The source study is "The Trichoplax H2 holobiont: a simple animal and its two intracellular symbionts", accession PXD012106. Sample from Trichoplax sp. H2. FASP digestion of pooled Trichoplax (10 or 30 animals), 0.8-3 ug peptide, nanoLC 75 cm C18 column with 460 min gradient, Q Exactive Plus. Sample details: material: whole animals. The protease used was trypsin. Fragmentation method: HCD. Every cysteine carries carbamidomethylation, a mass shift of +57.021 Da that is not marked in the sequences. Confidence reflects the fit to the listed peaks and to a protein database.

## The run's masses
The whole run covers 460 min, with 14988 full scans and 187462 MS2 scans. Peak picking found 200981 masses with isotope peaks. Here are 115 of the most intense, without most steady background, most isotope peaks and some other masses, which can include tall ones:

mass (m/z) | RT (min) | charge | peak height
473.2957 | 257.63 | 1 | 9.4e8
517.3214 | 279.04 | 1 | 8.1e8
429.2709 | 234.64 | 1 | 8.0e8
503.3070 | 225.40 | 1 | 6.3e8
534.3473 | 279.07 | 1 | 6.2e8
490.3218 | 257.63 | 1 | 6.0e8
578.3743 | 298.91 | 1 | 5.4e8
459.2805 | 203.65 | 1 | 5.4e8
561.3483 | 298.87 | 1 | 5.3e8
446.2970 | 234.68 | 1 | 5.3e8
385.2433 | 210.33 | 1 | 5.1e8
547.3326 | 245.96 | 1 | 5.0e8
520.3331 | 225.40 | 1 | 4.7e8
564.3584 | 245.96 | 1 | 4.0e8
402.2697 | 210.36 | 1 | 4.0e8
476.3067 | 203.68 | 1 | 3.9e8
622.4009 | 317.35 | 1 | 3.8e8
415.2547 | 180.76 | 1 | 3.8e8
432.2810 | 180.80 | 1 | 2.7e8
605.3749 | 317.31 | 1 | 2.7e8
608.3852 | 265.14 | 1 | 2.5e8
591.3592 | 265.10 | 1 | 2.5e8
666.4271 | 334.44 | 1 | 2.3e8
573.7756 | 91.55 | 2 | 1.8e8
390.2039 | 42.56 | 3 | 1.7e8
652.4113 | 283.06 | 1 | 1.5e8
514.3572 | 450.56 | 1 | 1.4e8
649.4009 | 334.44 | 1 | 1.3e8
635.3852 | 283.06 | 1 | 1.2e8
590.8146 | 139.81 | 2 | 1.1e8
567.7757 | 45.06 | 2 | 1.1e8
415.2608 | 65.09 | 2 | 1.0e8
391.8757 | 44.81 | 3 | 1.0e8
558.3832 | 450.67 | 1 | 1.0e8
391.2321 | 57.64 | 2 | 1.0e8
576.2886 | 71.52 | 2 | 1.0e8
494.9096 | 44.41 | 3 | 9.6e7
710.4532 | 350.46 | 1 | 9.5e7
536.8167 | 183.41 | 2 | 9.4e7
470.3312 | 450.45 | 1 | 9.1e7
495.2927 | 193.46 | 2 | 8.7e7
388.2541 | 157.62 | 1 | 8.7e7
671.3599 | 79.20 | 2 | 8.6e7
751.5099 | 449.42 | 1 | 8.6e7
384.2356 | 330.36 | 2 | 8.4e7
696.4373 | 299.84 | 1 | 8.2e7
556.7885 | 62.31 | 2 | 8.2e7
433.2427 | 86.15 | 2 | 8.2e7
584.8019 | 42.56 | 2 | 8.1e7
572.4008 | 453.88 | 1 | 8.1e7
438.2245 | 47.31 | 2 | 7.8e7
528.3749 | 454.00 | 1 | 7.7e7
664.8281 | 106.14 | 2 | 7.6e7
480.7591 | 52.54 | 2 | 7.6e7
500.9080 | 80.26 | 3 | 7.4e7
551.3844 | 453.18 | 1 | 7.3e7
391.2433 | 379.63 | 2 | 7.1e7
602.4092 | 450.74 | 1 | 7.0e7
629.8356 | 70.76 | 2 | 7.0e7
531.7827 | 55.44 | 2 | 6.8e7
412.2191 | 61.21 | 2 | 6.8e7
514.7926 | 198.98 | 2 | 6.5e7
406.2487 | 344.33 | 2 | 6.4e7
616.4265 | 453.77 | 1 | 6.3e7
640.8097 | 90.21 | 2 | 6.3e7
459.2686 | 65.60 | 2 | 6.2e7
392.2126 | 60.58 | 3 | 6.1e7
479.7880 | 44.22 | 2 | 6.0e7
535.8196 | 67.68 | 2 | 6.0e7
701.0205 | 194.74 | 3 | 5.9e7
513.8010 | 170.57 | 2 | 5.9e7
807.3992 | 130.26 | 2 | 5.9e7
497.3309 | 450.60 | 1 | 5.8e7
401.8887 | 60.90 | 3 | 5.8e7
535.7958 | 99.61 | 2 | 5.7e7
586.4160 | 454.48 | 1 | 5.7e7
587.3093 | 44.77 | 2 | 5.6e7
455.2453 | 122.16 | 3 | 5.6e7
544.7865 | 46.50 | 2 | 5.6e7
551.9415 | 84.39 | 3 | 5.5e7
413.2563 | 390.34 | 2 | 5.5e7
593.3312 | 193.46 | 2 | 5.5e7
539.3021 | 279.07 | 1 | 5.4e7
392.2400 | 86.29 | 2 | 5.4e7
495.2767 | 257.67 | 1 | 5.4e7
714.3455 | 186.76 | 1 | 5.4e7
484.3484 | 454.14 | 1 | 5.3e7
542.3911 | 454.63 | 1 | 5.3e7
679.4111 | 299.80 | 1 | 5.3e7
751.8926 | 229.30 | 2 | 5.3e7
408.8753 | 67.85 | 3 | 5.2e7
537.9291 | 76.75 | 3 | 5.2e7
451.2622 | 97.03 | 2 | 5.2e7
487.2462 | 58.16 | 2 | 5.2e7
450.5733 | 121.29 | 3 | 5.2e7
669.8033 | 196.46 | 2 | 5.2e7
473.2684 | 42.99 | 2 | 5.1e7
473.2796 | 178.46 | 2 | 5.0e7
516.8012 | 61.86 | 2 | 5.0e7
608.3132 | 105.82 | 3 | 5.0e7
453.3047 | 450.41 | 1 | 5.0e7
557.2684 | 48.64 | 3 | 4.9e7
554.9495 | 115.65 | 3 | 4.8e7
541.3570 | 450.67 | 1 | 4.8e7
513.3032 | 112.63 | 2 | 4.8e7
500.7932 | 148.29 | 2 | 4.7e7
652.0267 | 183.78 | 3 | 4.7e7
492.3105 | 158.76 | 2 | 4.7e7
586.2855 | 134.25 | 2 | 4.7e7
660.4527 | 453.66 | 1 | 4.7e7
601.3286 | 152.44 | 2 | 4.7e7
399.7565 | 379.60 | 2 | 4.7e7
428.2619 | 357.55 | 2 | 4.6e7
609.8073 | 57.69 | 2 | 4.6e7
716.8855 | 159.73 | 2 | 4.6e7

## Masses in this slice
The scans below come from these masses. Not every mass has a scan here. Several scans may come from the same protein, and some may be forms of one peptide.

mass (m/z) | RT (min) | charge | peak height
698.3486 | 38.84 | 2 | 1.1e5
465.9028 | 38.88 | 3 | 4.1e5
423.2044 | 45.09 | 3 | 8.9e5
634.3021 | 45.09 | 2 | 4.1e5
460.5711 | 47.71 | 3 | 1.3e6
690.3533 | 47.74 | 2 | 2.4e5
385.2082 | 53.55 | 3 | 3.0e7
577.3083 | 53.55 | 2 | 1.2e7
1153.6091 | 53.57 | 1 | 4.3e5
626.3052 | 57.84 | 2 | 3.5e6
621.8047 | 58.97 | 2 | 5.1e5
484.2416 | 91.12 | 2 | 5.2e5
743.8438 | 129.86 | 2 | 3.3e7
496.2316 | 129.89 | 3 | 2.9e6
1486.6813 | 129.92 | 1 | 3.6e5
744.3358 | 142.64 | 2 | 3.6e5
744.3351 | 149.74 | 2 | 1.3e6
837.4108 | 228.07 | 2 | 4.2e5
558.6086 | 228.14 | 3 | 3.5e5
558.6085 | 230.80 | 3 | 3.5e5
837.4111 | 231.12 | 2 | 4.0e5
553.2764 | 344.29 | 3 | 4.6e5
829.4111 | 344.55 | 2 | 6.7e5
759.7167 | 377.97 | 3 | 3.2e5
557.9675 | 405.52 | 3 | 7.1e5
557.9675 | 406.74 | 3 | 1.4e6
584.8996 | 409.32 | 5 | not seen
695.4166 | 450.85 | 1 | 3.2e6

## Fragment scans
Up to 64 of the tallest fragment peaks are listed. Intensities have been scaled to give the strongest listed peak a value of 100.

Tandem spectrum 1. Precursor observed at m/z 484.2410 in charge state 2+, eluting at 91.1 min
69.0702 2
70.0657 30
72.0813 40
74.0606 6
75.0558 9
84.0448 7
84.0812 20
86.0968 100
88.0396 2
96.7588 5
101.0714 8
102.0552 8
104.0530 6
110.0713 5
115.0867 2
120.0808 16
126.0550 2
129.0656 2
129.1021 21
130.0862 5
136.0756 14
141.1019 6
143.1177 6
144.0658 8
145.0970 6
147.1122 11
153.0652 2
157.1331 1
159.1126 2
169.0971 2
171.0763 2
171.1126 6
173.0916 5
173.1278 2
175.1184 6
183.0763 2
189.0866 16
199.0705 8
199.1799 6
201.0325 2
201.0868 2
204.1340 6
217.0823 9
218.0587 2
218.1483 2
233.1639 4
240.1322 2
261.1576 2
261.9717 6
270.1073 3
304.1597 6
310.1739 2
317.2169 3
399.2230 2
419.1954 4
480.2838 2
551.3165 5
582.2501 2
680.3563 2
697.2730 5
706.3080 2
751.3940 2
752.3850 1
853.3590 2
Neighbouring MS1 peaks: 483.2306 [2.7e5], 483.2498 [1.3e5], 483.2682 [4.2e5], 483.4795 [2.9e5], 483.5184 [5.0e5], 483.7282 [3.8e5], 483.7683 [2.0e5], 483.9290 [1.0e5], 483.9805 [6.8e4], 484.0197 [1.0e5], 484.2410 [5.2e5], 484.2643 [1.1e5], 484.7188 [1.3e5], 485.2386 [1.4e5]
Possible peptides:
  DTAEAYLGK - confident
From: Heat shock cognate protein 70 (TRIADDRAFT_38294, B3S8M5, Trichoplax adhaerens)
Marked peaks: 74.0606: T immonium | 84.0448: E-H2O immonium | 84.0812: K-NH3 immonium | 86.0968: L/I immonium | 88.0396: a1 | 102.0552: E immonium | 129.1021: y1-H2O | 130.0862: y1-NH3 | 136.0756: Y immonium | 147.1122: y1 | 189.0866: a2 | 199.0705: b2-H2O | 204.1340: y2 | 217.0823: b2 | 270.1073: b3-H2O | 317.2169: y3 | 480.2838: y4 | 551.3165: y5 | 680.3563: y6 | 751.3940: y7

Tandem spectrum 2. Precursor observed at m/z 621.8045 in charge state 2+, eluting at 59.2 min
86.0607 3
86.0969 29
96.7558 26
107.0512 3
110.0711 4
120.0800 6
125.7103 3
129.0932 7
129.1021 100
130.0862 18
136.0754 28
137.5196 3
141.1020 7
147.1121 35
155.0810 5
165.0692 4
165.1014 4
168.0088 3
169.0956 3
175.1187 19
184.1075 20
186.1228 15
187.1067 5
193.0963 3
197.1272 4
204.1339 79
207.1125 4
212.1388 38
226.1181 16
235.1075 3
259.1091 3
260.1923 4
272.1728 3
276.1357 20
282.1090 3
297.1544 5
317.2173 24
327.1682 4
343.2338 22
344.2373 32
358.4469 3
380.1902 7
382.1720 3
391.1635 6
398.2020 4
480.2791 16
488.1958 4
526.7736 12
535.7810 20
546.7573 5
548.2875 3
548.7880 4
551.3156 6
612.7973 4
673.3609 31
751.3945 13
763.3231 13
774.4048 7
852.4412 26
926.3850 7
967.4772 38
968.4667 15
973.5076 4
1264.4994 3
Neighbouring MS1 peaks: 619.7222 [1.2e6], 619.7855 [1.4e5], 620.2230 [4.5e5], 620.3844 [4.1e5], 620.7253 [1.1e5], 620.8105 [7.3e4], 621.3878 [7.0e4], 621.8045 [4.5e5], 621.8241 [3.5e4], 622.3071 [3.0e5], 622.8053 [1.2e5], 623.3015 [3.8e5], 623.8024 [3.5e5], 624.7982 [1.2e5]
Compared with scan 1, this peptide measures about 275.13 Da heavier. Shared peaks include that scan's y1, y2, y3, y4, y5 and y7.
Possible peptides:
  M[Oxidation]KDTAEAYLGK - confident
From: Heat shock cognate protein 70 (TRIADDRAFT_38294, B3S8M5, Trichoplax adhaerens)
Marked peaks: 86.0969: L/I immonium | 129.1021: y1-H2O | 130.0862: y1-NH3 | 136.0754: Y immonium | 147.1121: y1 | 186.1228: y2-H2O | 187.1067: y2-NH3 | 204.1339: y2 | 207.1125: int(AY-CO) | 212.1388: b2-CH4SO | 235.1075: int(AY) | 259.1091: b2-NH3 | 276.1357: b2 | 317.2173: y3 | 382.1720: b7++ | 391.1635: b3 | 480.2791: y4 | 548.2875: y10++ | 548.7880: y10++ M+1 | 551.3156: y5 | 612.7973: prec-H2O++ | 751.3945: y7 | 763.3231: b7 | 852.4412: y8 | 926.3850: b8 | 967.4772: y9

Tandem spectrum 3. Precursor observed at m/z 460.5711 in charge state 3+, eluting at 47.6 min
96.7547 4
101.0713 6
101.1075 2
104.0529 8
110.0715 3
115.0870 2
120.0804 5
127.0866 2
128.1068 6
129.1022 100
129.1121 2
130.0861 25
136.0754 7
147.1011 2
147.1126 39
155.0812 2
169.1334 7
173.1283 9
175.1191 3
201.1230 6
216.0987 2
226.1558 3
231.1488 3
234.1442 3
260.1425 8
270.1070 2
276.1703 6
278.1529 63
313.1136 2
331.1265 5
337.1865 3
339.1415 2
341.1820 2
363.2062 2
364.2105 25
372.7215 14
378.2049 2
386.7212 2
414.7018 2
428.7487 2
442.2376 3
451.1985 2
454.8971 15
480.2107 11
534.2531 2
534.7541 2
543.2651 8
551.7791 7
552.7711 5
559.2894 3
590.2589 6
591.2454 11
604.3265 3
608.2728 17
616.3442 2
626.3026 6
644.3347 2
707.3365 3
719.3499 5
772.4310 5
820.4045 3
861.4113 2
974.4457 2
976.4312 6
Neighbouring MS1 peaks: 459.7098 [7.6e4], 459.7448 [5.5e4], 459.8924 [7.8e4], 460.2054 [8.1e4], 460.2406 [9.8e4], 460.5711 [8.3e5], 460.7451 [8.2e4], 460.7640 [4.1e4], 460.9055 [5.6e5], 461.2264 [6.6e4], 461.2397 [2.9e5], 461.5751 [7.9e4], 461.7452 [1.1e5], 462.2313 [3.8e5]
Possible peptides:
  KFKDGPVQSDMK - confident
From: Heat shock cognate protein 70 (TRIADDRAFT_38294, B3S8M5, Trichoplax adhaerens)
Marked peaks: 101.0713: Q immonium | 101.1075: a1 | 104.0529: M immonium | 120.0804: F immonium | 127.0866: int(GP-CO) | 129.1022: y1-H2O | 130.0861: y1-NH3 | 147.1126: y1 | 155.0812: int(GP) | 216.0987: int(QS) | 260.1425: y2-H2O | 270.1070: int(DGP) | 276.1703: b2 | 278.1529: y2 | 313.1136: int(QSD-H2O) | 331.1265: int(QSD) | 337.1865: b6++ | 378.2049: b7-NH3++ | 386.7212: b7++ | 442.2376: b8-NH3++ | 454.8971: prec-NH3+++ | 480.2107: y4 | 543.2651: b10-NH3++ | 551.7791: b10++ | 552.7711: y10++ | 559.2894: b5-NH3 | 590.2589: y5-H2O | 591.2454: y5-NH3 | 608.2728: y5 | 626.3026: y11++ | 707.3365: y6 | 772.4310: b7 | 861.4113: y8 | 976.4312: y9

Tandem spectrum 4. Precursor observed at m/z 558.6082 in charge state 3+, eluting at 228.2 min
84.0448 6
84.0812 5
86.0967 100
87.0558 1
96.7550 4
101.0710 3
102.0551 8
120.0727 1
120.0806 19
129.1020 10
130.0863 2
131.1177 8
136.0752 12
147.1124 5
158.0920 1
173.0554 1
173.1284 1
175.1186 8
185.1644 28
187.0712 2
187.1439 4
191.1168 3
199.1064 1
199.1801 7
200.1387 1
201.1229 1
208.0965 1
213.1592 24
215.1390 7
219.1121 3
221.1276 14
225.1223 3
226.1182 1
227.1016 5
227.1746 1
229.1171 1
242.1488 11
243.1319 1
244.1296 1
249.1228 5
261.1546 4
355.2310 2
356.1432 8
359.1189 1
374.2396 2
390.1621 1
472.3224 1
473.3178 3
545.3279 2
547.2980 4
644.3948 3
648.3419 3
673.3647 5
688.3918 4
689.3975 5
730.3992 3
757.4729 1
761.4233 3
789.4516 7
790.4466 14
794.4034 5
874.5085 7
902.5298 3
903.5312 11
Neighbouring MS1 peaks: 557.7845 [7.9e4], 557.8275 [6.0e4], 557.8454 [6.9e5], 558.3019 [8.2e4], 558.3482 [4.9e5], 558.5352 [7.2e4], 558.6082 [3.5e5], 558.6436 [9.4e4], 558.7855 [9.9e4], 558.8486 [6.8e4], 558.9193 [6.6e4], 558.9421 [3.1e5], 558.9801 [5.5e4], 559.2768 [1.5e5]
Possible peptides:
  TFYPEEISSM[Oxidation]VLNK - fairly confident
From: Heat shock cognate protein 70 (TRIADDRAFT_38294, B3S8M5, Trichoplax adhaerens)
Marked peaks: 84.0448: E-H2O immonium | 84.0812: K-NH3 immonium | 86.0967: L/I immonium | 87.0558: N immonium | 102.0551: E immonium | 120.0806: F immonium | 129.1020: y1-H2O | 130.0863: y1-NH3 | 136.0752: Y immonium | 147.1124: y1 | 221.1276: a2 | 244.1296: y2-NH3 | 249.1228: b2 | 261.1546: y2 | 356.1432: int(PEE) | 374.2396: y3 | 390.1621: int(YPE) | 794.4034: y7

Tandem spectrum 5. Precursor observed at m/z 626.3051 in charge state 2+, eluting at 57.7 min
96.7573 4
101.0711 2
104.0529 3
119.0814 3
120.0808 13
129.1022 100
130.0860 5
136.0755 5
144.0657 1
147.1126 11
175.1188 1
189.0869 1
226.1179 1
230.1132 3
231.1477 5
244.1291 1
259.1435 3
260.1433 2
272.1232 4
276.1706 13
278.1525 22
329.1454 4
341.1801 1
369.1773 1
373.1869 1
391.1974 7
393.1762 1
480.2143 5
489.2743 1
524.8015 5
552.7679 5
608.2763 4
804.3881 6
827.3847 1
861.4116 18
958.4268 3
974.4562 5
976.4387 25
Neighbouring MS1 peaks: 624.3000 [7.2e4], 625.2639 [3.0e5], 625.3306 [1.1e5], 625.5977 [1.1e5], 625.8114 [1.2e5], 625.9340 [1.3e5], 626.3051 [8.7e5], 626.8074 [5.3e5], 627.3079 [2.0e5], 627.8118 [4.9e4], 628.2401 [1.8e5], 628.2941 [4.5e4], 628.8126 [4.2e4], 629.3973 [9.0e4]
Relative to scan 3, the neutral mass is about 128.10 Da lighter. Shared peaks include that scan's y1, y2, y4, y5, y8, y9 and y10++.
Possible peptides:
  FKDGPVQSDMK - confident
From: Heat shock cognate protein 70 (TRIADDRAFT_38294, B3S8M5, Trichoplax adhaerens)
Marked peaks: 101.0711: Q immonium | 104.0529: M immonium | 120.0808: F immonium | 129.1022: y1-H2O | 130.0860: y1-NH3 | 147.1126: y1 | 244.1291: int(KD) | 259.1435: b2-NH3 | 260.1433: y2-H2O | 276.1706: b2 | 278.1525: y2 | 369.1773: int(DGPV) | 373.1869: b3-H2O | 391.1974: b3 | 393.1762: y3 | 480.2143: y4 | 552.7679: y10++ | 608.2763: y5 | 804.3881: y7 | 861.4116: y8 | 958.4268: y9-H2O | 974.4562: b9 | 976.4387: y9

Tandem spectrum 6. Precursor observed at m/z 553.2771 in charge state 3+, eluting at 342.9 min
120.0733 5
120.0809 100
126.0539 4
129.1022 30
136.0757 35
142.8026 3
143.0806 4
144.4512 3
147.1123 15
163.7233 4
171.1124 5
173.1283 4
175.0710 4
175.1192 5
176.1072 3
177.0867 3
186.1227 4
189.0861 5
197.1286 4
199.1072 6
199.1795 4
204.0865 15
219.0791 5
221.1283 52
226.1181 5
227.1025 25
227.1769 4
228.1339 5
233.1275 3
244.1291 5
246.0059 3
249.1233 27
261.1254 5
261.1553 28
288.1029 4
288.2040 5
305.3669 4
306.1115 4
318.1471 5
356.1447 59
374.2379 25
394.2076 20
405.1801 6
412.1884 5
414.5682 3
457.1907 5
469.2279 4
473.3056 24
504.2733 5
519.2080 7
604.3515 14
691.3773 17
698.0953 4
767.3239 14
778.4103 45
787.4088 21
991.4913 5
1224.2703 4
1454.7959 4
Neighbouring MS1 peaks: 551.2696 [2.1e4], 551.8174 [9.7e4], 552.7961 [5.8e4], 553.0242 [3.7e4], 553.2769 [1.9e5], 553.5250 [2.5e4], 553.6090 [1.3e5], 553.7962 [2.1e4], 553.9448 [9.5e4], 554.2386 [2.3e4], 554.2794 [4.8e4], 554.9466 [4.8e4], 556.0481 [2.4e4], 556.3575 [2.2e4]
Against scan 4, the neutral mass is about 15.99 Da lighter. Shared peaks include scan 4's b2, y1, y2 and y3. Shifted by that mass: scan 4's y7 to 778.4103.
Possible peptides:
  TFYPEEISSMVLNK - confident
From: Heat shock cognate protein 70 (TRIADDRAFT_38294, B3S8M5, Trichoplax adhaerens)
Marked peaks: 120.0809: F immonium | 129.1022: y1-H2O | 136.0757: Y immonium | 147.1123: y1 | 175.0710: int(SS) | 199.1072: int(PE-CO) | 219.0791: int(SM) | 221.1283: a2 | 227.1025: int(PE) | 228.1339: int(LN) | 244.1291: y2-NH3 | 249.1233: b2 | 261.1553: y2 | 288.1029: int(SSM-H2O) | 306.1115: int(SSM) | 318.1471: int(SMV) | 356.1447: int(PEE) | 374.2379: y3 | 405.1801: int(SSMV) | 412.1884: b3 | 469.2279: int(PEEI) | 473.3056: y4 | 519.2080: int(YPEE) | 604.3515: y5 | 691.3773: y6 | 767.3239: b6 | 778.4103: y7

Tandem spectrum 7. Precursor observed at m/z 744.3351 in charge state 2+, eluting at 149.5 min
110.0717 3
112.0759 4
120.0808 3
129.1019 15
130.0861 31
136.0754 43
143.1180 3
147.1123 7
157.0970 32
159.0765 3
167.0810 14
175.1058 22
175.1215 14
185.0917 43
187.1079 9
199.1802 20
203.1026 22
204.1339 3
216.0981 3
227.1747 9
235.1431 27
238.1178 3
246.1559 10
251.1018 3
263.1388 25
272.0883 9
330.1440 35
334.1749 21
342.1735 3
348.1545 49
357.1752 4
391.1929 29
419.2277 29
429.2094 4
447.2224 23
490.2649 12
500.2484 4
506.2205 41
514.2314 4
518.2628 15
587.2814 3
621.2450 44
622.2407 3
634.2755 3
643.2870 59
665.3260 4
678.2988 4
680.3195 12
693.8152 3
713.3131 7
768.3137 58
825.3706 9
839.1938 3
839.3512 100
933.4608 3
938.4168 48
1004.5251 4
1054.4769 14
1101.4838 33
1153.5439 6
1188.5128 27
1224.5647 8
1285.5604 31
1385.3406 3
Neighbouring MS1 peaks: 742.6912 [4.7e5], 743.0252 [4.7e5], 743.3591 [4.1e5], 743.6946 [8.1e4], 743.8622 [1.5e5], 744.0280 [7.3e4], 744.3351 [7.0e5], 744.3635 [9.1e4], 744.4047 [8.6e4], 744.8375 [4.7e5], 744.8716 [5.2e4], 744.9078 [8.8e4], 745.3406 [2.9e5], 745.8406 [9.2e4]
Possible peptides:
  TTPSYVAFN[Deamidated]DSER - confident
From: Heat shock cognate protein 70 (TRIADDRAFT_38294, B3S8M5, Trichoplax adhaerens)
Marked peaks: 120.0808: F immonium | 136.0754: Y immonium | 175.1058: a2 | 175.1215: y1 | 185.0917: b2-H2O | 203.1026: b2 | 235.1431: int(YV-CO) | 251.1018: int(SY) | 263.1388: int(YV) | 330.1440: int(PSY-H2O) | 334.1749: int(YVA) | 348.1545: int(PSY) | 391.1929: y3 | 447.2224: int(PSYV) | 506.2205: y4 | 518.2628: int(PSYVA) | 621.2450: y5 | 634.2755: y11-H2O++ | 643.2870: y11++ | 665.3260: int(PSYVAF) | 693.8152: y12++ | 768.3137: y6 | 839.3512: y7 | 938.4168: y8 | 1101.4838: y9 | 1188.5128: y10 | 1285.5604: y11

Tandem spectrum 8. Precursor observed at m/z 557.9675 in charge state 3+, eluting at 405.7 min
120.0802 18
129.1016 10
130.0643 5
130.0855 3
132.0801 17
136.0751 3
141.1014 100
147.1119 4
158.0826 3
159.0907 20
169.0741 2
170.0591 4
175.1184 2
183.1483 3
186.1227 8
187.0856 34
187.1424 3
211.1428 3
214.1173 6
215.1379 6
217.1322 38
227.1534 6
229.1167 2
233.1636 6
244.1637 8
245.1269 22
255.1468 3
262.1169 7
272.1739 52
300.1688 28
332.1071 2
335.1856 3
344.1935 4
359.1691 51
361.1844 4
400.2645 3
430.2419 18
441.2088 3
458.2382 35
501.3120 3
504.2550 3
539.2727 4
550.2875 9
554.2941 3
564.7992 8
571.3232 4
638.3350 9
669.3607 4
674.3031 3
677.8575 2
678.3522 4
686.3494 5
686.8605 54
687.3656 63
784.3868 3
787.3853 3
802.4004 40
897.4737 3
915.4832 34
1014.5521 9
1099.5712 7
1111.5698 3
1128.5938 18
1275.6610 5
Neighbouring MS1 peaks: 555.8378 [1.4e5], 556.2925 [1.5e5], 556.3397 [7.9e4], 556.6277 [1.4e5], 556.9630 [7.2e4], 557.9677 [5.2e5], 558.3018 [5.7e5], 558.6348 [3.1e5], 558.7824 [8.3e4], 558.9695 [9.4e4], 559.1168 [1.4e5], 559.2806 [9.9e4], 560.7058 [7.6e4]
Possible peptides:
  LWPFNVIDEGTRPK - confident
From: Heat shock cognate protein 70 (TRIADDRAFT_38294, B3S8M5, Trichoplax adhaerens)
Marked peaks: 120.0802: F immonium | 129.1016: y1-H2O | 130.0855: y1-NH3 | 147.1119: y1 | 159.0907: W immonium | 186.1227: int(NV-CO) | 214.1173: int(NV) | 217.1322: int(PF-CO) | 229.1167: int(ID) | 244.1637: y2 | 245.1269: int(PF) | 262.1169: int(FN) | 272.1739: a2 | 300.1688: b2 | 335.1856: y6-H2O++ | 344.1935: y6++ | 359.1691: int(PFN) | 361.1844: int(FNV) | 400.2645: y3 | 458.2382: int(PFNV) | 501.3120: y4 | 564.7992: y10++ | 571.3232: int(PFNVI) | 638.3350: y11++ | 669.3607: y6-H2O | 677.8575: y12-H2O++ | 678.3522: y12-NH3++ | 686.3494: int(PFNVID) | 686.8605: y12++ | 687.3656: y12++ M+1 | 784.3868: y7-H2O | 802.4004: y7 | 897.4737: y8-H2O | 915.4832: y8 | 1014.5521: y9 | 1111.5698: y10-NH3 | 1128.5938: y10 | 1275.6610: y11

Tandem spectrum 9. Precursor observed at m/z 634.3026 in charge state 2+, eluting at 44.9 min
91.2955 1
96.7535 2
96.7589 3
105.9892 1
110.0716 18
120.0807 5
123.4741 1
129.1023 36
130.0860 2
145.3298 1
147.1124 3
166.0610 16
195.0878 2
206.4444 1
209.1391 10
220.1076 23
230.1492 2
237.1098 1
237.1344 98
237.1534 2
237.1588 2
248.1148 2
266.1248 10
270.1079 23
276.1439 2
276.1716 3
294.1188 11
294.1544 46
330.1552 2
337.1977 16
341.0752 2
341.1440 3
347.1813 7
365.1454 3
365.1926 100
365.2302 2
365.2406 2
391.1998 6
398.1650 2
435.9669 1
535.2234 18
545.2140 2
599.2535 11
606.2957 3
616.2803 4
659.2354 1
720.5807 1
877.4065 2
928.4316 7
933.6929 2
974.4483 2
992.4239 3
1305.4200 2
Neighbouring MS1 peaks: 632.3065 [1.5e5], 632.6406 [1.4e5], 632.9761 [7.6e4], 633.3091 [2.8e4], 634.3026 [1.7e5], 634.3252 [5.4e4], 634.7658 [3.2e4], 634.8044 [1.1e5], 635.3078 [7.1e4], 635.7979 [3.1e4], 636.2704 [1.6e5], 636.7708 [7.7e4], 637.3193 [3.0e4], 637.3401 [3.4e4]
Relative to scan 5, this peptide measures about 15.99 Da heavier. The peaks in common include scan 5's b2, b3, b9 and y1. Moved by the same mass: that scan's y8 to 877.4065, y9 to 992.4239.
Possible peptides:
  FKDGPVQSDM[Oxidation]K - fairly confident
From: Heat shock cognate protein 70 (TRIADDRAFT_38294, B3S8M5, Trichoplax adhaerens)
Marked peaks: 120.0807: F immonium | 129.1023: y1-H2O | 130.0860: y1-NH3 | 147.1124: y1 | 230.1492: y2-CH4SO | 276.1716: b2 | 391.1998: b3 | 877.4065: y8 | 928.4316: y9-CH4SO | 974.4483: b9 | 992.4239: y9

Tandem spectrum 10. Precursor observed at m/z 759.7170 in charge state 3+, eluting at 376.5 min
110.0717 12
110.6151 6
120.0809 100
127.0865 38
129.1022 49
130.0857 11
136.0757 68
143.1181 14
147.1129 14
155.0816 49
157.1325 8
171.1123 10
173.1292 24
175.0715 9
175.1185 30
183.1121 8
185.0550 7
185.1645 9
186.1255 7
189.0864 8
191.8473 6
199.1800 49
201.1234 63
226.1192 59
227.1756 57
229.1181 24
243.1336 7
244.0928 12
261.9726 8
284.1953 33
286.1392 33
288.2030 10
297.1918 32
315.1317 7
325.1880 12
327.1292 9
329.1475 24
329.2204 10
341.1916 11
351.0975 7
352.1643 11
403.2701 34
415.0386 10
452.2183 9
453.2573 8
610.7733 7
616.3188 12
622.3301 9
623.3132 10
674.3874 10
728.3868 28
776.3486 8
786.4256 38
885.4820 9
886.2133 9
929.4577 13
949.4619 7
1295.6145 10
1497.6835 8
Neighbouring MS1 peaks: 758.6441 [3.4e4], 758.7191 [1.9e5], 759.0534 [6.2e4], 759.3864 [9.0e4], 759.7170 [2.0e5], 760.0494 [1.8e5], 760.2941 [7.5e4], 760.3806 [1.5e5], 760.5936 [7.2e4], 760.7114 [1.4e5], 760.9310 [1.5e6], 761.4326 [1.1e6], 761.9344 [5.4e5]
Possible peptides:
  GPAVGIDLGTTYSCVGIFQHGK - fairly confident
From: Heat shock cognate protein 70 (TRIADDRAFT_38294, B3S8M5, Trichoplax adhaerens)
Marked peaks: 110.0717: H immonium | 120.0809: F immonium | 127.0865: a2 | 129.1022: y1-H2O | 130.0857: y1-NH3 | 136.0757: Y immonium | 147.1129: y1 | 155.0816: b2 | 186.1255: y2-H2O | 226.1192: b3 | 286.1392: int(GID) | 297.1918: a4 | 325.1880: b4 | 341.1916: y3 | 452.2183: y4-NH3 | 616.3188: y5 | 786.4256: y7 | 885.4820: y8 | 1295.6145: y11

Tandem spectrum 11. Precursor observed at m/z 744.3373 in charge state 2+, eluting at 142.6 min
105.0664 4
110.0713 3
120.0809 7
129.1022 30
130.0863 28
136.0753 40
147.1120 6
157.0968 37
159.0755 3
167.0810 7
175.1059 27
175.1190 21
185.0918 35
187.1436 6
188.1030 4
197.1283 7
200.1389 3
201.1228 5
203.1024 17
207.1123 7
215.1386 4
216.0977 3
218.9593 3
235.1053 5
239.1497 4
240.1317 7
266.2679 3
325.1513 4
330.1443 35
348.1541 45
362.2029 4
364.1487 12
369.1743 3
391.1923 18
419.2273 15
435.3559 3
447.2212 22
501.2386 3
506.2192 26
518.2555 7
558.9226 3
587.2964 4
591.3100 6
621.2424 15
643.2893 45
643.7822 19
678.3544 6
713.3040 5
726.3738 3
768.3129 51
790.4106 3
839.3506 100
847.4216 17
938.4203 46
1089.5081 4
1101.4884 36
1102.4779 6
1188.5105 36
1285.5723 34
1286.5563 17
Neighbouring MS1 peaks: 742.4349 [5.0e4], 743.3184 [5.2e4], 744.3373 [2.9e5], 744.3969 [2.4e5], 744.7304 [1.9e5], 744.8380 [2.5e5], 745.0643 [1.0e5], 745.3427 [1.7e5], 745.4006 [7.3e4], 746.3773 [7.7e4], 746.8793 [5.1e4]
The same precursor as scan 7, but 7 min earlier. Shared peaks include that scan's y5, y6, y7, y8, y9, y10, y11 and y11++.
Possible peptides:
  TTPSYVAFN[Deamidated]DSER - confident
From: Heat shock cognate protein 70 (TRIADDRAFT_38294, B3S8M5, Trichoplax adhaerens)
Marked peaks: 120.0809: F immonium | 136.0753: Y immonium | 175.1059: a2 | 175.1190: y1 | 185.0918: b2-H2O | 203.1024: b2 | 330.1443: int(PSY-H2O) | 348.1541: int(PSY) | 369.1743: b4-H2O | 391.1923: y3 | 447.2212: int(PSYV) | 506.2192: y4 | 621.2424: y5 | 643.2893: y11++ | 768.3129: y6 | 839.3506: y7 | 938.4203: y8 | 1101.4884: y9 | 1188.5105: y10 | 1285.5723: y11

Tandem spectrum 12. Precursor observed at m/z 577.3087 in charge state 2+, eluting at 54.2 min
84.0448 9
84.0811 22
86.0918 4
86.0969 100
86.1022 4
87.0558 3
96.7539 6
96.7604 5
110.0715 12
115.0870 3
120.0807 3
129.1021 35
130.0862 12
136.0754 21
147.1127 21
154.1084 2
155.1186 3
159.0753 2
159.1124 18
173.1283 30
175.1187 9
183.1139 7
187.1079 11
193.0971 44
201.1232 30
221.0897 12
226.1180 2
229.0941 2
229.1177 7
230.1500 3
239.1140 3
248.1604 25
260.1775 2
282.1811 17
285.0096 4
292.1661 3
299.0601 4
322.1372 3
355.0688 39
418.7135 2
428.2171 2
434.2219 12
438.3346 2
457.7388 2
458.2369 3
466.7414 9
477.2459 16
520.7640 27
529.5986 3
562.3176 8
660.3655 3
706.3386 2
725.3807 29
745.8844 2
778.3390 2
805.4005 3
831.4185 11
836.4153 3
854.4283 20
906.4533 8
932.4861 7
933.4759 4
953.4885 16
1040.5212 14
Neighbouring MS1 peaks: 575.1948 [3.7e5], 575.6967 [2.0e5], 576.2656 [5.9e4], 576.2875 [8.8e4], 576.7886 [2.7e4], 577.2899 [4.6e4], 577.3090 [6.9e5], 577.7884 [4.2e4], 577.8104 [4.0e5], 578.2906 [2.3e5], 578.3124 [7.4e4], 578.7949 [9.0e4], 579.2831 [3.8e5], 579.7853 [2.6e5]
Possible peptides:
  ISVEYKGETK - confident
From: Heat shock cognate protein 70 (TRIADDRAFT_38294, B3S8M5, Trichoplax adhaerens)
Marked peaks: 84.0448: E-H2O immonium | 84.0811: K-NH3 immonium | 86.0969: L/I immonium | 129.1021: y1-H2O | 130.0862: y1-NH3 | 136.0754: Y immonium | 147.1127: y1 | 159.1124: int(SV-CO) | 173.1283: a2 | 183.1139: b2-H2O | 187.1079: int(SV) | 201.1232: b2 | 229.1177: int(VE) | 230.1500: y2-H2O | 248.1604: y2 | 282.1811: b3-H2O | 292.1661: int(YK) | 418.7135: y7-H2O++ | 434.2219: y4 | 477.2459: y8++ | 520.7640: y9++ | 562.3176: y5 | 725.3807: y6 | 836.4153: y7-H2O | 854.4283: y7 | 906.4533: b8 | 953.4885: y8 | 1040.5212: y9

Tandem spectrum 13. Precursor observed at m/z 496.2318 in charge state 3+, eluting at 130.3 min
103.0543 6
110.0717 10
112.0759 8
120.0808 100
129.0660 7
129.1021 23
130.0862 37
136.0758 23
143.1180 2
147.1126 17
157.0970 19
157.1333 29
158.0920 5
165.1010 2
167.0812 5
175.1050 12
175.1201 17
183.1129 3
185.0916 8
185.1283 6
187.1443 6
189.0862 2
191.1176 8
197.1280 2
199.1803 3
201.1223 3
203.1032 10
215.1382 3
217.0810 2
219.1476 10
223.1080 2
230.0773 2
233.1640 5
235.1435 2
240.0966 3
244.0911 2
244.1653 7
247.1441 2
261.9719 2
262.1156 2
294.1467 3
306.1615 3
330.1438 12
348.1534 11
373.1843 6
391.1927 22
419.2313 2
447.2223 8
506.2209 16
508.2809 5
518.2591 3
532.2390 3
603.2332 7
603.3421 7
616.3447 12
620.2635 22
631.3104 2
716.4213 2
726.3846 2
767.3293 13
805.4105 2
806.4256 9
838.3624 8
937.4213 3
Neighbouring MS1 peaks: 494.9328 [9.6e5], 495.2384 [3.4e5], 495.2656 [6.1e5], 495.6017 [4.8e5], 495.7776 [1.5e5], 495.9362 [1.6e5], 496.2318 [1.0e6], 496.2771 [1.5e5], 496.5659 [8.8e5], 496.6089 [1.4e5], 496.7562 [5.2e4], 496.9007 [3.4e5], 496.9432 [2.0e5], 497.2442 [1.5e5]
Compared with scan 7, the neutral mass is about 0.98 Da lighter. Recurring here: that scan's b2, y1, y3 and y4. Shifted by that mass: scan 7's y5 to 620.2635, y6 to 767.3293, y7 to 838.3624, y8 to 937.4213.
Possible peptides:
  TTPSYVAFNDSER - confident
From: Heat shock cognate protein 70 (TRIADDRAFT_38294, B3S8M5, Trichoplax adhaerens)
Marked peaks: 120.0808: F immonium | 136.0758: Y immonium | 158.0920: y1-NH3 | 175.1050: a2 | 175.1201: y1 | 185.0916: b2-H2O | 189.0862: int(SE-CO) | 203.1032: b2 | 217.0810: int(SE) | 230.0773: int(ND) | 330.1438: int(PSY-H2O) | 348.1534: int(PSY) | 373.1843: y3-H2O | 391.1927: y3 | 447.2223: int(PSYV) | 506.2209: y4 | 518.2591: int(PSYVA) | 532.2390: b5-H2O | 603.2332: y5-NH3 | 620.2635: y5 | 631.3104: b6-H2O | 767.3293: y6 | 838.3624: y7 | 937.4213: y8

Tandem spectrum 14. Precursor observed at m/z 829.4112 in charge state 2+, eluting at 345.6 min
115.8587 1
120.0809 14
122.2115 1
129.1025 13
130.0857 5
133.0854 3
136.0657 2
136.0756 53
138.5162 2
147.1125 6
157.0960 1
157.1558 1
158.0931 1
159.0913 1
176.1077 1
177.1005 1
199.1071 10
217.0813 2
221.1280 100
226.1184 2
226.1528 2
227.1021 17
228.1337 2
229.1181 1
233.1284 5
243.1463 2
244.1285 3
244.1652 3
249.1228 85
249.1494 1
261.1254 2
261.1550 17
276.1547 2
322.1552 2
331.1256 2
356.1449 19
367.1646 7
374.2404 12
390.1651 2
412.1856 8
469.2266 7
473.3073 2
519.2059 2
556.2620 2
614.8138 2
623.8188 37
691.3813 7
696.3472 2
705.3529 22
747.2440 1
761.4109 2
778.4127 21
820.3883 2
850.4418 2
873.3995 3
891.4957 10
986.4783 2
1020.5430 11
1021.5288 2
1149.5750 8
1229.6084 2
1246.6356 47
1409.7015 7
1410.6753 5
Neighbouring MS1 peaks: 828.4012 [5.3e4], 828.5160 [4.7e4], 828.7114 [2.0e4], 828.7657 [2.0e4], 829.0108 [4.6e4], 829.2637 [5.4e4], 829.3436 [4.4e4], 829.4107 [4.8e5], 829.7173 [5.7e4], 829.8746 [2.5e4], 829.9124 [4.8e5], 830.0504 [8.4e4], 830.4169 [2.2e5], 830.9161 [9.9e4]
The same neutral mass as scan 6, in a different charge state, but 3 min later. The peaks in common include that scan's b2, b3, y1, y2, y3, y4, y6 and y7.
Possible peptides:
  TFYPEEISSMVLNK - confident
From: Heat shock cognate protein 70 (TRIADDRAFT_38294, B3S8M5, Trichoplax adhaerens)
Marked peaks: 120.0809: F immonium | 129.1025: y1-H2O | 130.0857: y1-NH3 | 136.0756: Y immonium | 147.1125: y1 | 199.1071: int(PE-CO) | 221.1280: a2 | 227.1021: int(PE) | 228.1337: int(LN) | 233.1284: int(YP-CO) | 243.1463: y2-H2O | 244.1285: y2-NH3 | 249.1228: b2 | 261.1254: int(YP) | 261.1550: y2 | 356.1449: int(PEE) | 374.2404: y3 | 390.1651: int(YPE) | 412.1856: b3 | 469.2266: int(PEEI) | 473.3073: y4 | 519.2059: int(YPEE) | 556.2620: int(PEEIS) | 614.8138: y11-H2O++ | 623.8188: y11++ | 691.3813: y6 | 696.3472: y12-H2O++ | 705.3529: y12++ | 778.4127: y7 | 891.4957: y8 | 1020.5430: y9 | 1149.5750: y10 | 1229.6084: y11-NH3 | 1246.6356: y11 | 1409.7015: y12

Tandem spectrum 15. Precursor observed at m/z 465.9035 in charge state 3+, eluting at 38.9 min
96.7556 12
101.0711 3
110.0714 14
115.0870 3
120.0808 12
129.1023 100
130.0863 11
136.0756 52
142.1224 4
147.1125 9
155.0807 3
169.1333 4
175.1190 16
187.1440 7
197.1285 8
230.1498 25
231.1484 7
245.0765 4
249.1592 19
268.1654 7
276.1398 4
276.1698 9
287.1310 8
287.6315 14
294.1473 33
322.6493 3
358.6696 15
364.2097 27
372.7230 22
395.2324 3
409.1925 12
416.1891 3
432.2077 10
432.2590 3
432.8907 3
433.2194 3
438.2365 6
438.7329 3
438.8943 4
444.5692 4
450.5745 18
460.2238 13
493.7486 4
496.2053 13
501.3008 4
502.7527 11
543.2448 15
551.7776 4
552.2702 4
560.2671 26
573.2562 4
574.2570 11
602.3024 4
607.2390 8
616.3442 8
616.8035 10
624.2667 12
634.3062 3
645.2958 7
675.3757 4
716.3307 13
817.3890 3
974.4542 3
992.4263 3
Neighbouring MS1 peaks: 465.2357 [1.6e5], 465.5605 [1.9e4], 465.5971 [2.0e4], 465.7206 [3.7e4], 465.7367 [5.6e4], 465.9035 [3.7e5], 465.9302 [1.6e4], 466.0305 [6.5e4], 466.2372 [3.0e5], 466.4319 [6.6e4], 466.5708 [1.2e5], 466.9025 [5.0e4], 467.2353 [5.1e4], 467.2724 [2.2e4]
Relative to scan 3, the neutral mass is about 16.00 Da heavier. The peaks in common include scan 3's b2, b10++ and y1. Moved by the same mass, divided by the ion's charge: that scan's y2 to 294.1473, y4 to 496.2053, y5 to 624.2667, y9 to 992.4263, y11++ to 634.3062.
Possible peptides:
  KFKDGPVQSDM[Oxidation]K - confident
From: Heat shock cognate protein 70 (TRIADDRAFT_38294, B3S8M5, Trichoplax adhaerens)
Marked peaks: 101.0711: Q immonium | 120.0808: F immonium | 129.1023: y1-H2O | 130.0863: y1-NH3 | 147.1125: y1 | 230.1498: y2-CH4SO | 276.1698: b2 | 294.1473: y2 | 432.2077: y4-CH4SO | 444.5692: prec-CH4SO+++ | 460.2238: prec-NH3+++ | 496.2053: y4 | 551.7776: b10++ | 560.2671: y5-CH4SO | 602.3024: y11-CH4SO++ | 607.2390: y5-NH3 | 624.2667: y5 | 634.3062: y11++ | 992.4263: y9

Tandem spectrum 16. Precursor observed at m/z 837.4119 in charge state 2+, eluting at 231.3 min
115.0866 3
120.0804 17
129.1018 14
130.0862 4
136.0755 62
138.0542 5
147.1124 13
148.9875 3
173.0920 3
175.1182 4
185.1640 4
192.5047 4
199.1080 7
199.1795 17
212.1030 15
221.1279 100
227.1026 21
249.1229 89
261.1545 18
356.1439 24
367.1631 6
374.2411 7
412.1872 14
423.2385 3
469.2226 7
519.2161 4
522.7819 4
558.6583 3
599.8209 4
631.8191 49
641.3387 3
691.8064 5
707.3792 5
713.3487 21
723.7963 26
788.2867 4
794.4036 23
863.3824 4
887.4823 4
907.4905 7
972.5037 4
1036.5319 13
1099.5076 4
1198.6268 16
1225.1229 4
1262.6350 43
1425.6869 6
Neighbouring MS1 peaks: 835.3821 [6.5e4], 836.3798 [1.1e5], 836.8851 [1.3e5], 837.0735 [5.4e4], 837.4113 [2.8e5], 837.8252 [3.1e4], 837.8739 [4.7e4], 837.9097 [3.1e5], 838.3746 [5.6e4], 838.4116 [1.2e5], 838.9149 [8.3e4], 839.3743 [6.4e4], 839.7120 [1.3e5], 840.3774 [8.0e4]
The same neutral mass as scan 4, in a different charge state, but 3 min later. Shared peaks include that scan's b2, y1, y2, y3 and y7.
Possible peptides:
  TFYPEEISSM[Oxidation]VLNK - confident
From: Heat shock cognate protein 70 (TRIADDRAFT_38294, B3S8M5, Trichoplax adhaerens)
Marked peaks: 120.0804: F immonium | 129.1018: y1-H2O | 130.0862: y1-NH3 | 136.0755: Y immonium | 147.1124: y1 | 199.1080: int(PE-CO) | 221.1279: a2 | 227.1026: int(PE) | 249.1229: b2 | 261.1545: y2 | 356.1439: int(PEE) | 374.2411: y3 | 412.1872: b3 | 599.8209: y11-CH4SO++ | 631.8191: y11++ | 707.3792: y6 | 713.3487: y12++ | 794.4036: y7 | 907.4905: y8 | 1036.5319: y9 | 1198.6268: y11-CH4SO | 1262.6350: y11 | 1425.6869: y12

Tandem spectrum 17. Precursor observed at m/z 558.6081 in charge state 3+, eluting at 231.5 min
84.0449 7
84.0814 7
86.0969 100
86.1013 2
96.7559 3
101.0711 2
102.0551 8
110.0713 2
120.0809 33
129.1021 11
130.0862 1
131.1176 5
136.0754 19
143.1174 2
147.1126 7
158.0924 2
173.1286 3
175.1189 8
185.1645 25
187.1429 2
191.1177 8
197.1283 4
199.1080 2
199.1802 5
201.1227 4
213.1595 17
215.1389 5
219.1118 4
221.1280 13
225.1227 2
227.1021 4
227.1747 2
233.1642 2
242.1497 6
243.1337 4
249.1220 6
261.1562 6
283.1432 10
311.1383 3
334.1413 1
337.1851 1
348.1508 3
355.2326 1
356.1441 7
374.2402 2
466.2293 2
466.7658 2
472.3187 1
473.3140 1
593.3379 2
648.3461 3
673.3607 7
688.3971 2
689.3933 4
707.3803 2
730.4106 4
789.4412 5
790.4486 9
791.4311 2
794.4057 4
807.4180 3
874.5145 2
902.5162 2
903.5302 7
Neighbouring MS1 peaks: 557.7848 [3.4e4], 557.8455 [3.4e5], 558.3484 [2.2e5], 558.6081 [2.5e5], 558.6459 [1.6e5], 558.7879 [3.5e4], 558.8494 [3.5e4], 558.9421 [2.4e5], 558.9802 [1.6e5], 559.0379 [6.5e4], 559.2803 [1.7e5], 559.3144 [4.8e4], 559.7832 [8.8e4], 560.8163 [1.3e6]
Same precursor as scan 4, but 3 min later. The peaks in common include scan 4's b2, y1, y2, y3 and y7.
Possible peptides:
  TFYPEEISSM[Oxidation]VLNK - confident
From: Heat shock cognate protein 70 (TRIADDRAFT_38294, B3S8M5, Trichoplax adhaerens)
Marked peaks: 84.0449: E-H2O immonium | 84.0814: K-NH3 immonium | 86.0969: L/I immonium | 102.0551: E immonium | 120.0809: F immonium | 129.1021: y1-H2O | 130.0862: y1-NH3 | 136.0754: Y immonium | 147.1126: y1 | 173.1286: int(IS-CO) | 185.1645: int(VL-CO) | 199.1080: int(PE-CO) | 201.1227: int(IS) | 213.1595: int(VL) | 215.1389: int(EI-CO) | 221.1280: a2 | 225.1227: int(EI-H2O) | 227.1021: int(PE) | 243.1337: int(EI) | 249.1220: b2 | 261.1562: y2 | 283.1432: int(FY-CO) | 311.1383: int(FY) | 334.1413: int(SM[Oxidation]V) | 356.1441: int(PEE) | 374.2402: y3 | 473.3140: y4 | 707.3803: y6 | 730.4106: y7-CH4SO | 794.4057: y7

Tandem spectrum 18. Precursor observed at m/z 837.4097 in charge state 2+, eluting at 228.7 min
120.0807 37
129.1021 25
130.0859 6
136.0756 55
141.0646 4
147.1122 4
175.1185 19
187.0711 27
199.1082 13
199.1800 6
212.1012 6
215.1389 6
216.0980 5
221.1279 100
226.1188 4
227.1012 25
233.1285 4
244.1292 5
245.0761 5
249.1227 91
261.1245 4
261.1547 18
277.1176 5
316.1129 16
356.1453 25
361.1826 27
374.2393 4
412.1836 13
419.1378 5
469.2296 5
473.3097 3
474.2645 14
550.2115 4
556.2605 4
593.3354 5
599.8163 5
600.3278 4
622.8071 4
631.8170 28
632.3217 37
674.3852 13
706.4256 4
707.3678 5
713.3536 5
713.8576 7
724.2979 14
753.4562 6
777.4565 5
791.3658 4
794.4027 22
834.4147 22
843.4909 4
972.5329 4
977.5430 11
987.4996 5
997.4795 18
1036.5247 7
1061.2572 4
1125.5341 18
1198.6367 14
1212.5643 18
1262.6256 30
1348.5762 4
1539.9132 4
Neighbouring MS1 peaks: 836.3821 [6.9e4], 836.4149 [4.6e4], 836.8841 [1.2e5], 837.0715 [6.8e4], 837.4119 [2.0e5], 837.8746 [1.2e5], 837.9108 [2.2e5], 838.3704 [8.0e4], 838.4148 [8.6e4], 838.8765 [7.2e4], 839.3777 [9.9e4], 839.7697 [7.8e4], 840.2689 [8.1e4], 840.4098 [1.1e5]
Same neutral mass as scan 4, in a different charge state. The peaks in common include scan 4's b2, y1, y2, y3 and y7.
Possible peptides:
  TFYPEEISSM[Oxidation]VLNK - confident
From: Heat shock cognate protein 70 (TRIADDRAFT_38294, B3S8M5, Trichoplax adhaerens)
Marked peaks: 120.0807: F immonium | 129.1021: y1-H2O | 130.0859: y1-NH3 | 136.0756: Y immonium | 147.1122: y1 | 199.1082: int(PE-CO) | 221.1279: a2 | 227.1012: int(PE) | 233.1285: int(YP-CO) | 244.1292: y2-NH3 | 249.1227: b2 | 261.1245: int(YP) | 261.1547: y2 | 356.1453: int(PEE) | 374.2393: y3 | 412.1836: b3 | 469.2296: int(PEEI) | 473.3097: y4 | 556.2605: int(PEEIS) | 599.8163: y11-CH4SO++ | 622.8071: y11-H2O++ | 631.8170: y11++ | 632.3217: y11++ M+1 | 707.3678: y6 | 713.3536: y12++ | 713.8576: y12++ M+1 | 794.4027: y7 | 843.4909: y8-CH4SO | 972.5329: y9-CH4SO | 1036.5247: y9 | 1262.6256: y11
Probably co-isolated: ADEFSQYCSILGER [z=2] - 175.1185: y1 | 187.0711: b2 | 316.1129: b3 | 361.1826: y3 | 474.2645: y4 | 550.2115: b5 | 674.3852: y6 | 834.4147: y7 | 997.4795: y8 | 1125.5341: y9 | 1212.5643: y10

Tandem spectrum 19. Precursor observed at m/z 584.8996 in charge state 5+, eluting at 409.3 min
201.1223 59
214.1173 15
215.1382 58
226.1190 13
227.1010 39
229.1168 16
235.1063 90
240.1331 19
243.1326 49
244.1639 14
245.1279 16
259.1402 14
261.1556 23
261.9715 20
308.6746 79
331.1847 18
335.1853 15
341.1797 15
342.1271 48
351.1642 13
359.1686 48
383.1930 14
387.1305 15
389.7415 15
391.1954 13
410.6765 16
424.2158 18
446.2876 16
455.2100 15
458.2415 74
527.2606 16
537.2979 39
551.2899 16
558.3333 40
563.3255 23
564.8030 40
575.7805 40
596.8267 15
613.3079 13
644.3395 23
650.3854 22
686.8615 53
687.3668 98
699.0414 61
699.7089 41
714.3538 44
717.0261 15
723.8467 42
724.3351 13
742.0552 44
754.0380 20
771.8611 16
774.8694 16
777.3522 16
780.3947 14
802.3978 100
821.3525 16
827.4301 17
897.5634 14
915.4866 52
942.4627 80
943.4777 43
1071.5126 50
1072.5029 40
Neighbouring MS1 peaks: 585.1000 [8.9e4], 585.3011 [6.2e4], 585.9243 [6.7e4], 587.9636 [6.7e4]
Relative to scan 8, the neutral mass is about 1248.58 Da heavier. Shared peaks include that scan's y2, y7, y8, y10++ and y12++.
Possible peptides:
  FKDGPVQSDM[Oxidation]KLWPFNVIDEGTRPK - fairly confident
From: Heat shock cognate protein 70 (TRIADDRAFT_38294, B3S8M5, Trichoplax adhaerens)
Marked peaks: 244.1639: y2 | 259.1402: b2-NH3 | 335.1853: y6-H2O++ | 359.1686: int(PFN) | 391.1954: b3 | 458.2415: y8++ | 527.2606: b5-H2O | 558.3333: y5 | 564.8030: y10++ | 644.3395: b6 | 686.8615: y12++ | 687.3668: y6 | 717.0261: y18+++ | 774.8694: b13++ | 802.3978: y7 | 827.4301: y14-H2O++ | 915.4866: y8

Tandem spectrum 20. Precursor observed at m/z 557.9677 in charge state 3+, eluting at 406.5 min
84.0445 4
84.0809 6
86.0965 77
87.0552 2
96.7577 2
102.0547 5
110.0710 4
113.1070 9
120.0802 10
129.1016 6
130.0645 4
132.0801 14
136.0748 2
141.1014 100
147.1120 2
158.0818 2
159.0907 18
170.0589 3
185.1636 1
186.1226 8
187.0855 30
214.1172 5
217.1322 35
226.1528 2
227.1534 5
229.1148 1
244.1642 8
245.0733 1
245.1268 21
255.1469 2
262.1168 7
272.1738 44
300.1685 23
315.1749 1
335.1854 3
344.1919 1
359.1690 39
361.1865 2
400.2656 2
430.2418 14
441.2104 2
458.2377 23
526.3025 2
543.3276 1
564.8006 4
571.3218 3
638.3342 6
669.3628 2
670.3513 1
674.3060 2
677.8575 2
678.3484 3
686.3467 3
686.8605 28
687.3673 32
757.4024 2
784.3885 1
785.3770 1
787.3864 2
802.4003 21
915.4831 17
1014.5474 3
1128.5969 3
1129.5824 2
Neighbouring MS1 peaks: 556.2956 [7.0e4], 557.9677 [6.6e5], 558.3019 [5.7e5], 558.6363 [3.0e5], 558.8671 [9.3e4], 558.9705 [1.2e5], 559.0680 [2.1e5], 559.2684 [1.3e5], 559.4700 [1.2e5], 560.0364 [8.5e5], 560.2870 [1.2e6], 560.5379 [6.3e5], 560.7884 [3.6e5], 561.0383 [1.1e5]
The same precursor as scan 8. Shared peaks include scan 8's y6++, y7, y8, y9, y10, y10++, y11++ and y12++.
Possible peptides:
  LWPFNVIDEGTRPK - confident
From: Heat shock cognate protein 70 (TRIADDRAFT_38294, B3S8M5, Trichoplax adhaerens)
Marked peaks: 84.0445: E-H2O immonium | 84.0809: K-NH3 immonium | 86.0965: L/I immonium | 87.0552: N immonium | 102.0547: E immonium | 120.0802: F immonium | 129.1016: y1-H2O | 147.1120: y1 | 159.0907: W immonium | 186.1226: int(NV-CO) | 214.1172: int(NV) | 217.1322: int(PF-CO) | 226.1528: y2-H2O | 229.1148: int(ID) | 244.1642: y2 | 245.0733: int(DE) | 245.1268: int(PF) | 262.1168: int(FN) | 272.1738: a2 | 300.1685: b2 | 315.1749: int(GTR) | 335.1854: y6-H2O++ | 344.1919: y6++ | 359.1690: int(PFN) | 361.1865: int(FNV) | 400.2656: y3 | 458.2377: int(PFNV) | 564.8006: y10++ | 571.3218: int(PFNVI) | 638.3342: y11++ | 669.3628: y6-H2O | 670.3513: y6-NH3 | 677.8575: y12-H2O++ | 678.3484: y12-NH3++ | 686.3467: int(PFNVID) | 686.8605: y12++ | 687.3673: y6 | 757.4024: b6 | 784.3885: y7-H2O | 785.3770: y7-NH3 | 802.4003: y7 | 915.4831: y8 | 1014.5474: y9 | 1128.5969: y10

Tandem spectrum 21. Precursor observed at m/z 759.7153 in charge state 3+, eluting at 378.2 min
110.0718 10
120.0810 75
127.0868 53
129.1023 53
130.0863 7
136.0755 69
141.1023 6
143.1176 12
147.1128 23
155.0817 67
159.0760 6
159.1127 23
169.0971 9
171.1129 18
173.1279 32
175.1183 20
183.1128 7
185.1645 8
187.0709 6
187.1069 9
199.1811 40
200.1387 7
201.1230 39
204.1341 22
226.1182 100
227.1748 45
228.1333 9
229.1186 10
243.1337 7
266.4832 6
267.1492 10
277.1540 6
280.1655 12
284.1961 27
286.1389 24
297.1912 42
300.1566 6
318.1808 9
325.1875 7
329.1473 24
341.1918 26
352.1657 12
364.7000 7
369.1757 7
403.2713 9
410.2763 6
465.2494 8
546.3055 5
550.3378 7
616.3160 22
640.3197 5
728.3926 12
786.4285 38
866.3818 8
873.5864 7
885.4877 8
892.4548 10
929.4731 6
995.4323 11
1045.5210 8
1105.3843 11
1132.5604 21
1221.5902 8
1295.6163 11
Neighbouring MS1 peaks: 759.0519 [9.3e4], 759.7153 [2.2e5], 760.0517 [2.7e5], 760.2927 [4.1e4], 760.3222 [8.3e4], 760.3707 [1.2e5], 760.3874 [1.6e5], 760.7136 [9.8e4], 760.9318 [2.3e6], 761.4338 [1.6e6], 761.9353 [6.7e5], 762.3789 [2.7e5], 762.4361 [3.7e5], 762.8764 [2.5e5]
The same precursor as scan 10, but 2 min later. Recurring here: scan 10's b3, b4, y1, y3, y5, y7, y8 and y11.
Possible peptides:
  GPAVGIDLGTTYSCVGIFQHGK - confident
From: Heat shock cognate protein 70 (TRIADDRAFT_38294, B3S8M5, Trichoplax adhaerens)
Marked peaks: 110.0718: H immonium | 120.0810: F immonium | 127.0868: a2 | 129.1023: y1-H2O | 130.0863: y1-NH3 | 136.0755: Y immonium | 141.1023: int(PA-CO) | 143.1176: int(AV-CO) | 147.1128: y1 | 155.0817: b2 | 159.0760: int(GT) | 169.0971: int(PA) | 171.1129: int(AV) | 187.1069: y2-NH3 | 201.1230: int(ID-CO) | 204.1341: y2 | 226.1182: b3 | 228.1333: int(AVG) | 229.1186: int(ID) | 286.1389: int(GID) | 297.1912: a4 | 318.1808: int(GIF) | 325.1875: b4 | 341.1918: y3 | 616.3160: y5 | 786.4285: y7 | 885.4877: y8 | 1045.5210: y9 | 1132.5604: y10 | 1295.6163: y11

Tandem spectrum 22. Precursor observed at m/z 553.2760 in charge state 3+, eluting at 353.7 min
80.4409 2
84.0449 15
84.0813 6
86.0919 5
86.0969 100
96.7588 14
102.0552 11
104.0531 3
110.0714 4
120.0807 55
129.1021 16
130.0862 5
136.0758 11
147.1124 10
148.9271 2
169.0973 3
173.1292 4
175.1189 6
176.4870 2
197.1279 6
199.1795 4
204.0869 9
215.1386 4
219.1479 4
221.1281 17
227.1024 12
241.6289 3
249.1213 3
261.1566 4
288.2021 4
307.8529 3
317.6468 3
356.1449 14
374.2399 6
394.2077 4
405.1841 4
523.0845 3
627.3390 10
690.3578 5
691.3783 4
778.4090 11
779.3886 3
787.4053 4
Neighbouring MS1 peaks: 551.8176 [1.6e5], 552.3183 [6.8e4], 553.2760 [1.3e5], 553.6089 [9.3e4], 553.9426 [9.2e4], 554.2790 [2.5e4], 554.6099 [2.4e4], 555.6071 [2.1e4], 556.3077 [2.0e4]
The same neutral mass as scan 14, at another charge, but 8 min later. Recurring here: that scan's b2, y1, y2, y3, y6 and y7.
Possible peptides:
  TFYPEEISSMVLNK - fairly confident
From: Heat shock cognate protein 70 (TRIADDRAFT_38294, B3S8M5, Trichoplax adhaerens)
Marked peaks: 84.0449: E-H2O immonium | 84.0813: K-NH3 immonium | 86.0969: L/I immonium | 102.0552: E immonium | 104.0531: M immonium | 120.0807: F immonium | 129.1021: y1-H2O | 130.0862: y1-NH3 | 136.0758: Y immonium | 147.1124: y1 | 221.1281: a2 | 227.1024: int(PE) | 249.1213: b2 | 261.1566: y2 | 356.1449: int(PEE) | 374.2399: y3 | 691.3783: y6 | 778.4090: y7

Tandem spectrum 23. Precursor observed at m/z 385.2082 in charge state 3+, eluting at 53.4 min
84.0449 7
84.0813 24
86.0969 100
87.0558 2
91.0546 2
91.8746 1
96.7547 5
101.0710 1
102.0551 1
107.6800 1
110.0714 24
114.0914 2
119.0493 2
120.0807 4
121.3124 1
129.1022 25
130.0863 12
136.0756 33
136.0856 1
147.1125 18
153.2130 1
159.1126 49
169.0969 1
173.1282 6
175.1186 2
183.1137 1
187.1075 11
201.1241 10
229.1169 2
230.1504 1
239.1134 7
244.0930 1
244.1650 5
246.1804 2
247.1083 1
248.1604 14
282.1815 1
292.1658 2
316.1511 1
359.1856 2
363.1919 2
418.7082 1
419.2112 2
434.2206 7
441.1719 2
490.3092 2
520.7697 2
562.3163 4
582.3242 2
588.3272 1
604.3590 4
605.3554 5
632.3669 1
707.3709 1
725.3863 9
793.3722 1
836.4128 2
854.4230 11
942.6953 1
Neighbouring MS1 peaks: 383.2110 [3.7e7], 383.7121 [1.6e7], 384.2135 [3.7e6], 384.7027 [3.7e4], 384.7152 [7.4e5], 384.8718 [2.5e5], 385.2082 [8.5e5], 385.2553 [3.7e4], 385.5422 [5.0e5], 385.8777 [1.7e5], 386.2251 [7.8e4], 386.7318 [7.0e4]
Same neutral mass as scan 12, in a different charge state. The peaks in common include scan 12's b2, y1, y2, y4, y5, y6, y7 and y9++.
Possible peptides:
  ISVEYKGETK - confident
From: Heat shock cognate protein 70 (TRIADDRAFT_38294, B3S8M5, Trichoplax adhaerens)
Marked peaks: 84.0449: E-H2O immonium | 84.0813: K-NH3 immonium | 86.0969: L/I immonium | 102.0551: E immonium | 129.1022: y1-H2O | 130.0863: y1-NH3 | 136.0756: Y immonium | 147.1125: y1 | 159.1126: int(SV-CO) | 169.0969: int(SV-H2O) | 173.1282: a2 | 183.1137: b2-H2O | 187.1075: int(SV) | 201.1241: b2 | 229.1169: int(VE) | 230.1504: y2-H2O | 248.1604: y2 | 282.1815: b3-H2O | 292.1658: int(YK) | 316.1511: int(SVE) | 359.1856: y3-H2O | 363.1919: y6++ | 418.7082: y7-H2O++ | 419.2112: y7-NH3++ | 434.2206: y4 | 520.7697: y9++ | 562.3163: y5 | 707.3709: y6-H2O | 725.3863: y6 | 836.4128: y7-H2O | 854.4230: y7

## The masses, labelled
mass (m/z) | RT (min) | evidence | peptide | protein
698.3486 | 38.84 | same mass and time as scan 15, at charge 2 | KFKDGPVQSDM[Oxidation]K | Heat shock cognate protein 70 (B3S8M5)
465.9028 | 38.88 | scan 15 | KFKDGPVQSDM[Oxidation]K | Heat shock cognate protein 70 (B3S8M5)
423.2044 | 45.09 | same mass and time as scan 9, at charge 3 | FKDGPVQSDM[Oxidation]K | Heat shock cognate protein 70 (B3S8M5)
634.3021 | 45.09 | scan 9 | FKDGPVQSDM[Oxidation]K | Heat shock cognate protein 70 (B3S8M5)
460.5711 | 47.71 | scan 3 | KFKDGPVQSDMK | Heat shock cognate protein 70 (B3S8M5)
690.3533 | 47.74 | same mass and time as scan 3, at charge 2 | KFKDGPVQSDMK | Heat shock cognate protein 70 (B3S8M5)
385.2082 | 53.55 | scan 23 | ISVEYKGETK | Heat shock cognate protein 70 (B3S8M5)
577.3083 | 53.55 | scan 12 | ISVEYKGETK | Heat shock cognate protein 70 (B3S8M5)
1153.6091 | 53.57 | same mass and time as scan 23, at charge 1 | ISVEYKGETK | Heat shock cognate protein 70 (B3S8M5)
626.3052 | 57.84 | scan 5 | FKDGPVQSDMK | Heat shock cognate protein 70 (B3S8M5)
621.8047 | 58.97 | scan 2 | M[Oxidation]KDTAEAYLGK | Heat shock cognate protein 70 (B3S8M5)
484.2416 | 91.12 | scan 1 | DTAEAYLGK | Heat shock cognate protein 70 (B3S8M5)
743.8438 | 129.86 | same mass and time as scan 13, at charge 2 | TTPSYVAFNDSER | Heat shock cognate protein 70 (B3S8M5)
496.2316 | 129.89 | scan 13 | TTPSYVAFNDSER | Heat shock cognate protein 70 (B3S8M5)
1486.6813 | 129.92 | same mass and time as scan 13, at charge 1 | TTPSYVAFNDSER | Heat shock cognate protein 70 (B3S8M5)
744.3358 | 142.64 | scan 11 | TTPSYVAFN[Deamidated]DSER | Heat shock cognate protein 70 (B3S8M5)
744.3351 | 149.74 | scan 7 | TTPSYVAFN[Deamidated]DSER | Heat shock cognate protein 70 (B3S8M5)
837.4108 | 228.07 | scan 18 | TFYPEEISSM[Oxidation]VLNK | Heat shock cognate protein 70 (B3S8M5)
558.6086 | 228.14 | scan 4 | TFYPEEISSM[Oxidation]VLNK | Heat shock cognate protein 70 (B3S8M5)
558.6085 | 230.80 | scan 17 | TFYPEEISSM[Oxidation]VLNK | Heat shock cognate protein 70 (B3S8M5)
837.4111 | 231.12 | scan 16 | TFYPEEISSM[Oxidation]VLNK | Heat shock cognate protein 70 (B3S8M5)
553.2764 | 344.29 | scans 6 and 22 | TFYPEEISSMVLNK | Heat shock cognate protein 70 (B3S8M5)
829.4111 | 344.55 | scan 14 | TFYPEEISSMVLNK | Heat shock cognate protein 70 (B3S8M5)
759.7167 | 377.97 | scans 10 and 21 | GPAVGIDLGTTYSCVGIFQHGK | Heat shock cognate protein 70 (B3S8M5)
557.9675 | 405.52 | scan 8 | LWPFNVIDEGTRPK | Heat shock cognate protein 70 (B3S8M5)
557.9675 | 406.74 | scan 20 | LWPFNVIDEGTRPK | Heat shock cognate protein 70 (B3S8M5)
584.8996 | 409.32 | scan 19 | FKDGPVQSDM[Oxidation]KLWPFNVIDEGTRPK | Heat shock cognate protein 70 (B3S8M5)
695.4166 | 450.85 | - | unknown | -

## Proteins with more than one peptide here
- Scans 1, 2, 3, 4, 5, 6, 7, 8, 9, 10, 11, 12, 13, 14, 15, 16, 17, 18, 19, 20, 21, 22 and 23: 10 peptides of Heat shock cognate protein 70 (TRIADDRAFT_38294, B3S8M5, Trichoplax adhaerens). These scans cover residues 4-25, 37-49 and 77-137 of its 659 residues.